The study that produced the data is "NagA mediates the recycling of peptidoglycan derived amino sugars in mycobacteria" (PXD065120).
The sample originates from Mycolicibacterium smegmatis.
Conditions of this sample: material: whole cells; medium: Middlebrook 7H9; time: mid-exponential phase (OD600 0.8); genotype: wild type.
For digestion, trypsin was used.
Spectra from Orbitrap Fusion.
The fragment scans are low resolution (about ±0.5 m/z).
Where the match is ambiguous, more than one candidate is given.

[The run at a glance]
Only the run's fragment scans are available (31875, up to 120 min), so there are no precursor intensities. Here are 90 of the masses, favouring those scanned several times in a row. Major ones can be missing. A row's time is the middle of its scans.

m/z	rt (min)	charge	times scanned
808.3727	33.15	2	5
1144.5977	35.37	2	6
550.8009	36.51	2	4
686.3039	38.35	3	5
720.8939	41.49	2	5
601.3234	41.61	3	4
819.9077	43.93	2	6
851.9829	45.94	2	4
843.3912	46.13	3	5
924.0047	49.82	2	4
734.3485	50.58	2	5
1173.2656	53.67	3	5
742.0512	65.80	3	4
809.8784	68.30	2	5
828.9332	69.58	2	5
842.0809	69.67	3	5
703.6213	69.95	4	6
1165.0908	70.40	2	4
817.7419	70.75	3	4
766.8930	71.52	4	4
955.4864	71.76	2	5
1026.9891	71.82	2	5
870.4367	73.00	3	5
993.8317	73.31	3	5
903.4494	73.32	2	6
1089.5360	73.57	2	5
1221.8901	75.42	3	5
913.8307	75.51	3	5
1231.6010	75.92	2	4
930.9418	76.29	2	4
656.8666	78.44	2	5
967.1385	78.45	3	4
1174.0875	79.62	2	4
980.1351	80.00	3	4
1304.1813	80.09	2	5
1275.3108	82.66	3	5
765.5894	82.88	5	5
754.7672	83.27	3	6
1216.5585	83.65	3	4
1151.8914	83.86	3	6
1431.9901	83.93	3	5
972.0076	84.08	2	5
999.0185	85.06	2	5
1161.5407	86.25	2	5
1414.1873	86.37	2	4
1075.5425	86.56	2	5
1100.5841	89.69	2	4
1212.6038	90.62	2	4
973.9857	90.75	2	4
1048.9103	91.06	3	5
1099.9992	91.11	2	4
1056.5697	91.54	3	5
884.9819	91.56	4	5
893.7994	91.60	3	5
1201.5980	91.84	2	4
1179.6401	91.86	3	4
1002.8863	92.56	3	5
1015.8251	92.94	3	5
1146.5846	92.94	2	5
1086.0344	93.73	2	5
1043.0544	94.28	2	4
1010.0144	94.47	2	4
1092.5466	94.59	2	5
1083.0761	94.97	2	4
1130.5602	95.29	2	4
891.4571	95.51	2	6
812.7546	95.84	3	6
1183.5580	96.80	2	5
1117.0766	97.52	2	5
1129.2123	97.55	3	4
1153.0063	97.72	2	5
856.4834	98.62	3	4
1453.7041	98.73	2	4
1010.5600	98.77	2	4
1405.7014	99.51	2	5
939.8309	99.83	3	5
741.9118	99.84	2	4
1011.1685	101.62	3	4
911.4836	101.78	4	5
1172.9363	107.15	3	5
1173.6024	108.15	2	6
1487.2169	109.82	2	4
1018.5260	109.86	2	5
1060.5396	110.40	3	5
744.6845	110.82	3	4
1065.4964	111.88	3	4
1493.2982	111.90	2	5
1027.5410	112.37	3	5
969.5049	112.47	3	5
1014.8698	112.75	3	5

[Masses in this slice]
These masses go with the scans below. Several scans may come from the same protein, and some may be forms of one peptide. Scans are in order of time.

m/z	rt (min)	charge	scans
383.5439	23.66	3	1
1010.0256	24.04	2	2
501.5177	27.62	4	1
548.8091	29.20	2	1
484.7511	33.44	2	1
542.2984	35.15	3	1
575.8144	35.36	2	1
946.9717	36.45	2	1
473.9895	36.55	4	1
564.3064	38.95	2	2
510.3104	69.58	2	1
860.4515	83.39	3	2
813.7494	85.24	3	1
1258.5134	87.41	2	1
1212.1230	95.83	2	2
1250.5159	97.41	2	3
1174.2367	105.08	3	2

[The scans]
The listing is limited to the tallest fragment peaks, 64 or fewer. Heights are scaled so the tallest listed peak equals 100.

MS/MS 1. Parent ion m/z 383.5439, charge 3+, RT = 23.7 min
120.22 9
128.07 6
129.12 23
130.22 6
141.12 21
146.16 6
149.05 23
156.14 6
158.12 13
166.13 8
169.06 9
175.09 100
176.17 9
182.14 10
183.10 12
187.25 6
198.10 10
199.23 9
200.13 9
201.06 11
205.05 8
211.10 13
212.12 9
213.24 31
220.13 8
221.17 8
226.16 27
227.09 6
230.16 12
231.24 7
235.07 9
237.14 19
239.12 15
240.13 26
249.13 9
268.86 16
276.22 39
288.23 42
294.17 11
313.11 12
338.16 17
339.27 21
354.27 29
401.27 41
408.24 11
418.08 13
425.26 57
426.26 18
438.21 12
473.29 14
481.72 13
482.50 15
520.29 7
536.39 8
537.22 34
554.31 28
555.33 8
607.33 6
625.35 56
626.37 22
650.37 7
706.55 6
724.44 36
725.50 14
Sequence: APQQVAEHLR
Est. probability: 99%
Ions assigned:
141.12 a2
158.12 y1-NH3
169.06 b2
175.09 y1
213.24 y3++ or b4++
288.23 y2
313.11 y5++
408.24 b4-NH3 or y3-NH3
425.26 y3 or b4
554.31 y4
555.33 y4 iso1
607.33 y5-H2O
625.35 y5
626.37 y5 iso1
724.44 y6
725.50 y6 iso1

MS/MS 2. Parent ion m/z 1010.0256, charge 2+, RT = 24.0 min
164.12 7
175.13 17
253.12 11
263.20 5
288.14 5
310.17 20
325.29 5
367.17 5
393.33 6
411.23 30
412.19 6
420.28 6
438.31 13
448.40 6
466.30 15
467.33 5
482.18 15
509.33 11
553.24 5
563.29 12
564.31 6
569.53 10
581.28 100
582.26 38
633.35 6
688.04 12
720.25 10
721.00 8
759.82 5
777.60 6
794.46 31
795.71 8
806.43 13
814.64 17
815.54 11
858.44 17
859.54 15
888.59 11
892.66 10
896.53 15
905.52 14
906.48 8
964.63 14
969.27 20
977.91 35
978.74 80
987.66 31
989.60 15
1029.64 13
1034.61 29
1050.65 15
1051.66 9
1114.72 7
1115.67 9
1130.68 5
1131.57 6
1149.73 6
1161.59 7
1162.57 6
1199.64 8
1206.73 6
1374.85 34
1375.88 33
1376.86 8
Sequence: VATGHDPQVAGKPQPTLM[Oxidation]R
Est. probability: 90%
Ions assigned:
175.13 y1
438.31 a5
448.40 b5-H2O
466.30 b5
467.33 b5 iso1
553.24 a6
563.29 b6-H2O
581.28 b6
582.26 b6 iso1
633.35 y5
720.25 y13++
777.60 y14++
806.43 b8
858.44 y7
905.52 b9
906.48 b9 iso1
1114.72 y10
1161.59 b12
1162.57 b12 iso1

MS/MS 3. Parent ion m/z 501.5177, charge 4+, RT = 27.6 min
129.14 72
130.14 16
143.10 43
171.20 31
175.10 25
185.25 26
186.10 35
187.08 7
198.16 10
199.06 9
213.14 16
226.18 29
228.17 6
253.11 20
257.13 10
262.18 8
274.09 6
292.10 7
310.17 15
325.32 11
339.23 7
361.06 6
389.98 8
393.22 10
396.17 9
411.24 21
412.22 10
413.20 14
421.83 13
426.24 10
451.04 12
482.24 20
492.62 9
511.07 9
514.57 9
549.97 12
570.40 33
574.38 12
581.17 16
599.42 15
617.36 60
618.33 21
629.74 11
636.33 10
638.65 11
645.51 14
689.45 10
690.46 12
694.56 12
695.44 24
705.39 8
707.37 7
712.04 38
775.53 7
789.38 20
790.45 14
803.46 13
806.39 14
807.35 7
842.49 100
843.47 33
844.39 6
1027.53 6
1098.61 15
Relative to scan 2, the neutral mass is about 15.99 Da lighter. The peaks in common include that scan's b8 and y1. Moved by the same mass, divided by the ion's charge: that scan's y5 to 617.36, y7 to 842.49, y10 to 1098.61, y13++ to 712.04.
Sequence: VATGHDPQVAGKPQPTLMR
Est. probability: 99%
Ions assigned:
143.10 a2
171.20 b2
175.10 y1
421.83 y7++
514.57 y9++
549.97 y10++
581.17 b12++ or b6
599.42 y11++ or y5-H2O
617.36 y5
618.33 y5 iso1
712.04 y13++
789.38 b8-NH3
806.39 b8
807.35 b8 iso1
842.49 y7
843.47 y7 iso1
1027.53 y9
1098.61 y10

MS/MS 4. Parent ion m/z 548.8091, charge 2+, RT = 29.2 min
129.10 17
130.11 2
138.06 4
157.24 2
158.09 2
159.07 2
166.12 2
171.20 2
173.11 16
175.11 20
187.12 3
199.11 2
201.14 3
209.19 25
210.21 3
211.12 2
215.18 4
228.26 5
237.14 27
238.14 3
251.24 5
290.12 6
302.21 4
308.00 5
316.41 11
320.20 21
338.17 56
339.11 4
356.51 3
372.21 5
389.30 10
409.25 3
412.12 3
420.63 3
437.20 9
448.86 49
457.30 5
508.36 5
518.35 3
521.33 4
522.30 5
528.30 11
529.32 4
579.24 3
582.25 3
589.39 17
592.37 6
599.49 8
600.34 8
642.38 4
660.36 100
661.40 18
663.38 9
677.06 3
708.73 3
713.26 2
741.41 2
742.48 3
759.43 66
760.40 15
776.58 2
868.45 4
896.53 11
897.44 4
Sequence: SLHVAAETLR
Est. probability: 99%
Ions assigned:
158.09 y1-NH3
173.11 a2
175.11 y1
201.14 b2
320.20 b3-H2O
338.17 b3
372.21 y3-NH3
389.30 y3
409.25 a4
437.20 b4
448.86 y8++
508.36 b5
518.35 y4
579.24 b6
589.39 y5
642.38 y6-H2O
660.36 y6
661.40 y6 iso1
741.41 y7-H2O
742.48 y7-NH3
759.43 y7
760.40 y7 iso1
896.53 y8
897.44 y8 iso1

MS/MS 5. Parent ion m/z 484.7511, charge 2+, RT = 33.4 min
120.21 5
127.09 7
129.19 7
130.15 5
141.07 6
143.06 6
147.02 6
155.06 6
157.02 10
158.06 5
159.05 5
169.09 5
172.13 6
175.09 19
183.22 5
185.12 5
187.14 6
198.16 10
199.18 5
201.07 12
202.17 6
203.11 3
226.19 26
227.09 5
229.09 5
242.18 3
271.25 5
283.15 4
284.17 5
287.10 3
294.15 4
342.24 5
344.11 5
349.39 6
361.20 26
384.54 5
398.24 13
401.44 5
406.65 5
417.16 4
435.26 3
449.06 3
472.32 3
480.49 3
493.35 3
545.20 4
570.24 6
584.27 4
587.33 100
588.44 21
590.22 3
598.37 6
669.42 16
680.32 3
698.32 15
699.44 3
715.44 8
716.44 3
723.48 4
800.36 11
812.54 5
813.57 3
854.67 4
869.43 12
Sequence: VGPQPEWR
Est. probability: 99%
Ions assigned:
129.19 a2
157.02 b2
159.05 imm(W)
175.09 y1
226.19 a3
361.20 y2
472.32 y3-H2O
570.24 y4-NH3
587.33 y4
588.44 y4 iso1
590.22 b6-H2O
698.32 y5-NH3
699.44 y5-NH3 iso1
715.44 y5
716.44 y5 iso1
869.43 y7

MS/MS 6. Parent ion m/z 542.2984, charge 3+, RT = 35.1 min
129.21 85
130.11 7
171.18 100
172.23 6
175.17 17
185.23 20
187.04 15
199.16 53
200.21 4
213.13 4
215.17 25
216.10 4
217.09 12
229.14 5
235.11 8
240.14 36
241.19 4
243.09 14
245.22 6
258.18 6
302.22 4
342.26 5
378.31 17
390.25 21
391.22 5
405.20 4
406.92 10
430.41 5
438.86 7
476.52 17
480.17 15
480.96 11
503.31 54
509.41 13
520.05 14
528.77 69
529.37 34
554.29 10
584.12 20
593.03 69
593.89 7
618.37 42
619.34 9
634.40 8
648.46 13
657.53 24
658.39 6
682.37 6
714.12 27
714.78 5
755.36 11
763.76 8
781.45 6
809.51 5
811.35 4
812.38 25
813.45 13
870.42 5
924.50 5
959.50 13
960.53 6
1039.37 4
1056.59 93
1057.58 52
Sequence: VVIEKPFGHDLGSAR
Est. probability: 99%
Ions assigned:
171.18 a2
175.17 y1
199.16 b2
229.14 y2-NH3
378.31 y7++
390.25 y4
391.22 y4 iso1
406.92 y8++
476.52 y13+++
480.17 y9++
503.31 y5
509.41 y14+++
528.77 y10++
593.03 y11++
618.37 y6
619.34 y6 iso1
648.46 b6-H2O or y12-H2O++
657.53 y12++
714.12 y13++
755.36 y7
763.76 y14++
812.38 y8
870.42 b8
959.50 y9
960.53 y9 iso1
1056.59 y10
1057.58 y10 iso1

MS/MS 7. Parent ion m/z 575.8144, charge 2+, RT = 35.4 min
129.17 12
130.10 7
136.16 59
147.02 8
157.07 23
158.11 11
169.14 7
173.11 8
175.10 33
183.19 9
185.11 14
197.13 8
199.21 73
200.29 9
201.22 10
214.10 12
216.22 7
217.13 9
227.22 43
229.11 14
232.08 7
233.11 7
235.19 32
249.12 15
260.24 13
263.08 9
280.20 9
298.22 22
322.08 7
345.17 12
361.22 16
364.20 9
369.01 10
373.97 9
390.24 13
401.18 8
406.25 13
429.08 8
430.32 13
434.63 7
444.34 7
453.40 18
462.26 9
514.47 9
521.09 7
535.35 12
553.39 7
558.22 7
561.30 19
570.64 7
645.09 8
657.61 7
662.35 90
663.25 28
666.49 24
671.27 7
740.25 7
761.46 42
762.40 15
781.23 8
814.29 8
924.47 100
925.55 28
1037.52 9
Sequence: LLYVTNNASR
Est. probability: 99%
Ions assigned:
136.16 imm(Y)
157.07 y1-H2O
175.10 y1
199.21 a2
227.22 b2
390.24 b3
430.32 y4-NH3
561.30 y5
662.35 y6
663.25 y6 iso1
761.46 y7
762.40 y7 iso1
924.47 y8
925.55 y8 iso1
1037.52 y9

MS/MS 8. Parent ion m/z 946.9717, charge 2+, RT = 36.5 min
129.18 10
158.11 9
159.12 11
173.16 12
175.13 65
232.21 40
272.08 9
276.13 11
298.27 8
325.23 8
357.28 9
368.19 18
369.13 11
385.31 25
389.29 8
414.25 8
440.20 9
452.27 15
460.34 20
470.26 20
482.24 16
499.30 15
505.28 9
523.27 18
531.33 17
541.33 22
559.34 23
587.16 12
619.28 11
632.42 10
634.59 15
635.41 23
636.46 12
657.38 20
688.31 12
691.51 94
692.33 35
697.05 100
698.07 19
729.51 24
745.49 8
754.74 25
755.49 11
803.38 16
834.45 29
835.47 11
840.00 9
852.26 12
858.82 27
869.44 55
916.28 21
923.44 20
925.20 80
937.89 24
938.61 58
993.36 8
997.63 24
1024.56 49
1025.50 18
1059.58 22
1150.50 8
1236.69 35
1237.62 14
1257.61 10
Sequence: TAVNDRPDTTWHNPLR
Est. probability: 99%
Ions assigned:
158.11 y1-NH3
159.12 imm(W)
173.16 b2
175.13 y1
272.08 b3
368.19 b4-H2O
385.31 y3
499.30 y4
657.38 b6
697.05 y11++
745.49 y12-H2O++
869.44 b8
923.44 y7
937.89 precursor-H2O++
1024.56 y8
1025.50 y8 iso1
1236.69 y10
1237.62 y10 iso1
1257.61 b11

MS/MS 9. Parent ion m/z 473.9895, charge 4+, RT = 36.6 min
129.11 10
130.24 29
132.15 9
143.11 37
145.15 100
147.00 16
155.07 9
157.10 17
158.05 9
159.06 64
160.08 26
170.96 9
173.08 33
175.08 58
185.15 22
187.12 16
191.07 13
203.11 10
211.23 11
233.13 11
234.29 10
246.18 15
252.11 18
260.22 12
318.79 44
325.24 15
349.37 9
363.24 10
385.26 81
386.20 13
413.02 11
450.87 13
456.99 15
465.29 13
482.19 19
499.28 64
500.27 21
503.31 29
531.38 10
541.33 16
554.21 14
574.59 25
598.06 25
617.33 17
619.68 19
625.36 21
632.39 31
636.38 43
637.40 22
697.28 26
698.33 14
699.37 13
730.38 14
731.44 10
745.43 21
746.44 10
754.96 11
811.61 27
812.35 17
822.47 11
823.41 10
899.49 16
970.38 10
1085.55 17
Same neutral mass as scan 8, in a different charge state and at about the same time. Shared peaks include that scan's b2, y1, y3 and y4.
Sequence: TAVNDRPDTTWHNPLR
Est. probability: 99%
Ions assigned:
145.15 a2
155.07 b2-H2O
157.10 y1-H2O
159.06 imm(W)
173.08 b2
175.08 y1
318.79 y5++
385.26 y3
499.28 y4
500.27 y4 iso1
574.59 y14+++
636.38 y5
637.40 y5 iso1
811.61 y13++
822.47 y6
970.38 b9

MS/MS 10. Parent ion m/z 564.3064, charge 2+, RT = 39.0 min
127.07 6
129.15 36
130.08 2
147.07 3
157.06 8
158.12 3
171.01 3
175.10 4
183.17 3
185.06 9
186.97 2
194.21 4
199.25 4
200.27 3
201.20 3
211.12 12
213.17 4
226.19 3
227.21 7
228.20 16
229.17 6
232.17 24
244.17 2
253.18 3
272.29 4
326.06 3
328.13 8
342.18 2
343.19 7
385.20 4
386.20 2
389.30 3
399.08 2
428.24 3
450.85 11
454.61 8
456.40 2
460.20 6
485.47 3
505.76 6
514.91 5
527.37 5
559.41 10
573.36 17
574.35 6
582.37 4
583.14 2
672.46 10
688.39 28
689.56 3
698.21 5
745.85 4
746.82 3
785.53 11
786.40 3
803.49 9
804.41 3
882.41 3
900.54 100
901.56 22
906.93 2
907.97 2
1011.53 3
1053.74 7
Sequence: VQPDEGITLR
Est. probability: 99%
Ions assigned:
175.10 y1
211.12 b2-NH3
228.20 b2
389.30 y3
450.85 y8++
514.91 y9++
559.41 y5
688.39 y6
689.56 y6 iso1
785.53 y7-H2O
803.49 y7
804.41 y7 iso1
900.54 y8
901.56 y8 iso1
1011.53 y9-NH3

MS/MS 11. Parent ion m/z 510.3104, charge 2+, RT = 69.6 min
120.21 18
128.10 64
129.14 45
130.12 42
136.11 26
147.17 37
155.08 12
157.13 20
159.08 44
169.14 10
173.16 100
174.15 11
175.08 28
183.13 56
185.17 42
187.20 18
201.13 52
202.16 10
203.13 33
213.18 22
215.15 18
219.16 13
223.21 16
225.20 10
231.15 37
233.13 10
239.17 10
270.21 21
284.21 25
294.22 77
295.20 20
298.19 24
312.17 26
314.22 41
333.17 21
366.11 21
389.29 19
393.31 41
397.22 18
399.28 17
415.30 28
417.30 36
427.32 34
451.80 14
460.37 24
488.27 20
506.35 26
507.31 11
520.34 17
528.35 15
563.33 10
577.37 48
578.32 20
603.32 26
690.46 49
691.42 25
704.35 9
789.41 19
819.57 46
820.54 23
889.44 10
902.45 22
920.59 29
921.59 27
Sequence: VTEIALVFK
Est. probability: 99%
Ions assigned:
120.21 imm(F)
147.17 y1
173.16 a2
183.13 b2-H2O
201.13 b2
294.22 y2
312.17 b3-H2O
393.31 y3
415.30 a4
506.35 y4
507.31 y4 iso1
577.37 y5
578.32 y5 iso1
690.46 y6
691.42 y6 iso1
819.57 y7
820.54 y7 iso1
920.59 y8

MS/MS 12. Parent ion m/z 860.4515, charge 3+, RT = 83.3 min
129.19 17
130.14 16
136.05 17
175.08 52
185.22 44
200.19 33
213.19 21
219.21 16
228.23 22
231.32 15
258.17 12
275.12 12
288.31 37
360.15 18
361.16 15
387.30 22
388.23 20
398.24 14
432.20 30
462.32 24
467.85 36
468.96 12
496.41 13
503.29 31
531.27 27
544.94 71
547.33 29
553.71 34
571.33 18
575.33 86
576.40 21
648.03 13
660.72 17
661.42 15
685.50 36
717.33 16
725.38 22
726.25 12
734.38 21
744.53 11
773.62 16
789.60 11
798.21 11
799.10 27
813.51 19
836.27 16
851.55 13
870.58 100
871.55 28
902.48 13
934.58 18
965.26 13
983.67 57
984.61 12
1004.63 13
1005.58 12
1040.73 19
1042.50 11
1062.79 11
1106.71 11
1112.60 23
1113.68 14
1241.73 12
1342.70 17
Sequence: RAPHLPFDATMTEELGQNALVIR
Est. probability: 99%
Ions assigned:
129.19 a1
175.08 y1
200.19 a2
228.23 b2
288.31 y2
387.30 y3
462.32 b4
467.85 b8++
503.29 b9++
553.71 b10++
575.33 b5
576.40 b5 iso1
685.50 y6
725.38 b13-H2O++
734.38 b13++
799.10 b14++
813.51 y7
870.58 y8
871.55 y8 iso1
934.58 b8
983.67 y9
984.61 y9 iso1
1040.73 b19++
1106.71 b10
1112.60 y10
1113.68 y10 iso1
1241.73 y11
1342.70 y12

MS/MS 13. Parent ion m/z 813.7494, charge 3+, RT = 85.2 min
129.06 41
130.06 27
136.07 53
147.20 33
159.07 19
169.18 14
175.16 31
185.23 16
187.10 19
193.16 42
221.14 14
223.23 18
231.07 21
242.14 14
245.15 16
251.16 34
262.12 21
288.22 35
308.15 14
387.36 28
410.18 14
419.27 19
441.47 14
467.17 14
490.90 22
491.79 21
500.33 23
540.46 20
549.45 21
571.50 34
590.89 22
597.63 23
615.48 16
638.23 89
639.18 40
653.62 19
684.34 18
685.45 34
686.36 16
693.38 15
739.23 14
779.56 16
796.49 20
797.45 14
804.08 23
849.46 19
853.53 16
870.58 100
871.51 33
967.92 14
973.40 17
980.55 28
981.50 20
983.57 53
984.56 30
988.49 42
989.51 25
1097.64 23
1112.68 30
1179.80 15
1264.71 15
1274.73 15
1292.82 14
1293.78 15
Compared with scan 12, the neutral mass is about 140.11 Da lighter. Recurring here: scan 12's y1, y2, y3, y6, y8, y9 and y10.
Sequence: APHLPFDATM[Oxidation]TEELGQNALVIR
Est. probability: 99%
Ions assigned:
169.18 b2
175.16 y1
288.22 y2
387.36 y3
419.27 b4
500.33 y4
549.45 b10++
571.50 y5
590.89 b11-H2O++
685.45 y6
686.36 y6 iso1
849.46 b8
853.53 y8-NH3
870.58 y8
871.51 y8 iso1
983.57 y9
984.56 y9 iso1
1097.64 b10
1112.68 y10

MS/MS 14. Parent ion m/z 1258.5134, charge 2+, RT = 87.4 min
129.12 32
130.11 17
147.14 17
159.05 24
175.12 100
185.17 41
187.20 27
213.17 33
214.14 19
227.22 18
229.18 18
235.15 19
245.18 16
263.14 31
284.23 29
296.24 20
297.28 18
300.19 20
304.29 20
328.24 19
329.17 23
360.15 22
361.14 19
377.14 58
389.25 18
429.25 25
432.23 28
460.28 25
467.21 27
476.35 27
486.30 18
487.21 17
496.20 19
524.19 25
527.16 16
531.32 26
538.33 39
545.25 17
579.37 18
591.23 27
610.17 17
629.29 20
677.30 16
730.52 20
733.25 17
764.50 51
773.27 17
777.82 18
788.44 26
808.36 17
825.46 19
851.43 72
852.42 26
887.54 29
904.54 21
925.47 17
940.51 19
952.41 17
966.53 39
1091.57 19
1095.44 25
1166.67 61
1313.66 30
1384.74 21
Sequence: DVNM[Oxidation]DFSYGSAFAEDSPEAYER
Est. probability: 99%
Ions assigned:
175.12 y1
187.20 a2
304.29 y2
329.17 b3
467.21 y3
476.35 b4
538.33 y4
591.23 b5
764.50 y6
808.36 b7-NH3
825.46 b7
851.43 y7
852.42 y7 iso1
966.53 y8
1095.44 y9
1166.67 y10
1313.66 y11
1384.74 y12

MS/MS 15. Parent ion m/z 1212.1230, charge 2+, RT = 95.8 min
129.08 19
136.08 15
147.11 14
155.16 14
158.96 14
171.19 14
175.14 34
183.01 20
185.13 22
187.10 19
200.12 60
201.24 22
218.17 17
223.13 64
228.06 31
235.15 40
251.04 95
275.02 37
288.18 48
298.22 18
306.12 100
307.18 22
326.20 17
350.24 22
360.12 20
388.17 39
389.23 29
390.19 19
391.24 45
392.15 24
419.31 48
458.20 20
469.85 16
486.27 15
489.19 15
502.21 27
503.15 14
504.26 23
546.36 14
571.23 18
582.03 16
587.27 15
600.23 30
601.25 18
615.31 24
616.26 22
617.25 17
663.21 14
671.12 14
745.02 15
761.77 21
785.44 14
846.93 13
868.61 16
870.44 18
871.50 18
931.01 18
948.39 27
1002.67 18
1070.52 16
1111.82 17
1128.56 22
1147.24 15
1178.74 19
Against scan 13, the neutral mass is about 15.99 Da lighter. The peaks in common include scan 13's b4, y1, y2, y5 and y8.
Sequence: APHLPFDATMTEELGQNALVIR
Est. probability: 90%
Ions assigned:
175.14 y1
288.18 y2
306.12 b3
391.24 a4
419.31 b4
571.23 y5
663.21 b6
870.44 y8

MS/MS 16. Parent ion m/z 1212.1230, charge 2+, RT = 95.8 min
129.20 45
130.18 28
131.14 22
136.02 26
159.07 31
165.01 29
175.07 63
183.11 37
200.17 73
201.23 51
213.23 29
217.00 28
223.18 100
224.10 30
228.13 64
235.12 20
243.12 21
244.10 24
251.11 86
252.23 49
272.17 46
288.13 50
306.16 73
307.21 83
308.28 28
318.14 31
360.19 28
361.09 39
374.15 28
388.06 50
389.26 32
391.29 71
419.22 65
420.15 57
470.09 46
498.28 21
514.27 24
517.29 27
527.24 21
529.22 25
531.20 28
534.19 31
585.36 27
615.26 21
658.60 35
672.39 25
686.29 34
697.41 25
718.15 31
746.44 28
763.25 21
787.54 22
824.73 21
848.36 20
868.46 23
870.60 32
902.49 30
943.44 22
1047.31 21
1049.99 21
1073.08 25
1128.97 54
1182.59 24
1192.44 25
The same precursor as scan 15 and at about the same time. The peaks in common include scan 15's b3, b4, y1 and y8.
Sequence: APHLPFDATMTEELGQNALVIR
Est. probability: 90%
Ions assigned:
175.07 y1
288.13 y2 or b3-H2O
306.16 b3
419.22 b4
498.28 b5-H2O
870.60 y8
1182.59 b11

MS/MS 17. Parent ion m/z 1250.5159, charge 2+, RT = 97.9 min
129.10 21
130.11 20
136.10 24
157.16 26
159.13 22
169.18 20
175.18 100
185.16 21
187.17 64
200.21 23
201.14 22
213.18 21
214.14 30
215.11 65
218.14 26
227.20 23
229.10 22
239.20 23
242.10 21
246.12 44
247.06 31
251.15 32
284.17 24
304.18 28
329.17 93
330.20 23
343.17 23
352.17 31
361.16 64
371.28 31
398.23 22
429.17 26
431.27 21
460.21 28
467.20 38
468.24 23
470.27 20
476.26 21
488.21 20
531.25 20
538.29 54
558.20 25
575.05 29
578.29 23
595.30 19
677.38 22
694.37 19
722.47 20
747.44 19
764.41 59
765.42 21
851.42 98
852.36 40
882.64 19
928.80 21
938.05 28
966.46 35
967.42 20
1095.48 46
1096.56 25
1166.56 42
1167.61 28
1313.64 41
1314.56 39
Compared with scan 14, this peptide measures about 15.99 Da lighter. Shared peaks include scan 14's y3, y4, y6, y7, y8, y9, y10 and y11. Moved by the same mass: that scan's b4 to 460.21.
Sequence: DVNMDFSYGSAFAEDSPEAYER
Est. probability: 99%
Ions assigned:
136.10 imm(Y)
157.16 y1-H2O
175.18 y1
187.17 a2
215.11 b2
304.18 y2
329.17 b3
460.21 b4
467.20 y3
538.29 y4
558.20 b5-NH3
694.37 a6
747.44 y6-NH3
764.41 y6
765.42 y6 iso1
851.42 y7
852.36 y7 iso1
966.46 y8
967.42 y8 iso1
1095.48 y9
1096.56 y9 iso1
1166.56 y10
1167.61 y10 iso1
1313.64 y11
1314.56 y11 iso1

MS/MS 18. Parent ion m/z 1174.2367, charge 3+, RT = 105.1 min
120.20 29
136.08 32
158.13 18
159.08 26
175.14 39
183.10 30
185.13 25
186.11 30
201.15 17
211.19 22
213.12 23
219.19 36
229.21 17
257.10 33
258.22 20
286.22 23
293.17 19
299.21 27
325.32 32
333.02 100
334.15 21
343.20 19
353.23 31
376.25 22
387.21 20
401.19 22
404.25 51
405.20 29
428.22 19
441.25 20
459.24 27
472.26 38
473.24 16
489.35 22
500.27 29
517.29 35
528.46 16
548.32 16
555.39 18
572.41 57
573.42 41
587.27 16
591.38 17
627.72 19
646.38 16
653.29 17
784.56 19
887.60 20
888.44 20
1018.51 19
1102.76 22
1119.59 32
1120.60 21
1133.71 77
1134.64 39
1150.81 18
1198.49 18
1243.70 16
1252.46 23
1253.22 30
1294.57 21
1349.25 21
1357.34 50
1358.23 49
Sequence: FANALYEPIWNNNYVDHVQITMAEDIGLGGR
Est. probability: 90%
Ions assigned:
120.20 imm(F)
136.08 imm(Y)
158.13 y1-NH3
159.08 imm(W)
175.14 y1
201.15 b2-H2O
219.19 b2
376.25 a4
387.21 b4-NH3
404.25 b4
441.25 y5-H2O
459.24 y5
489.35 a5
500.27 b5-NH3
517.29 b5
555.39 y6-NH3
572.41 y6
887.60 y9
888.44 b8-H2O
1018.51 y10
1119.59 y11
1120.60 y11 iso1
1252.46 b21++

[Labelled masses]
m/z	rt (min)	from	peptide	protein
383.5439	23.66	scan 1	APQQVAEHLR	HAD-superfamily hydrolase, subfamily IIA (I7GAE4)
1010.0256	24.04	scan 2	VATGHDPQVAGKPQPTLM[Oxidation]R	HAD-superfamily hydrolase, subfamily IIA (I7GAE4)
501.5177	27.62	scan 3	VATGHDPQVAGKPQPTLMR	HAD-superfamily hydrolase, subfamily IIA (I7GAE4)
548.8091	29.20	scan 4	SLHVAAETLR	HAD-superfamily hydrolase, subfamily IIA (I7GAE4)
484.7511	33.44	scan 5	VGPQPEWR	HAD-superfamily hydrolase, subfamily IIA (I7GAE4)
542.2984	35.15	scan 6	VVIEKPFGHDLGSAR	zwf
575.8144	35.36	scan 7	LLYVTNNASR	HAD-superfamily hydrolase, subfamily IIA (I7GAE4)
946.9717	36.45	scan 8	TAVNDRPDTTWHNPLR	zwf
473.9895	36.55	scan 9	TAVNDRPDTTWHNPLR	zwf
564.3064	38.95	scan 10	VQPDEGITLR	zwf
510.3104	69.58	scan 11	VTEIALVFK	zwf
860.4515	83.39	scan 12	RAPHLPFDATMTEELGQNALVIR	zwf
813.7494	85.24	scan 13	APHLPFDATM[Oxidation]TEELGQNALVIR	zwf
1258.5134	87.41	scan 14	DVNM[Oxidation]DFSYGSAFAEDSPEAYER	zwf
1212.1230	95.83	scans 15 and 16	APHLPFDATMTEELGQNALVIR	zwf
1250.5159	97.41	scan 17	DVNMDFSYGSAFAEDSPEAYER	zwf
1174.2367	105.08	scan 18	FANALYEPIWNNNYVDHVQITMAEDIGLGGR	zwf

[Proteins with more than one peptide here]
- Scans 1, 2, 3, 4, 5 and 7: 5 peptides of HAD-superfamily hydrolase, subfamily IIA (MSMEI_3664, I7GAE4). These scans cover residues 40-59, 175-193 and 256-273 of its 342 residues.
- Scans 6, 8, 9, 10, 11, 12, 13, 14, 15, 16, 17 and 18: 8 peptides of Glucose-6-phosphate 1-dehydrogenase (zwf, I7G198). These scans cover residues 2-17, 174-188, 223-253, 374-415 and 429-450 of its 516 residues.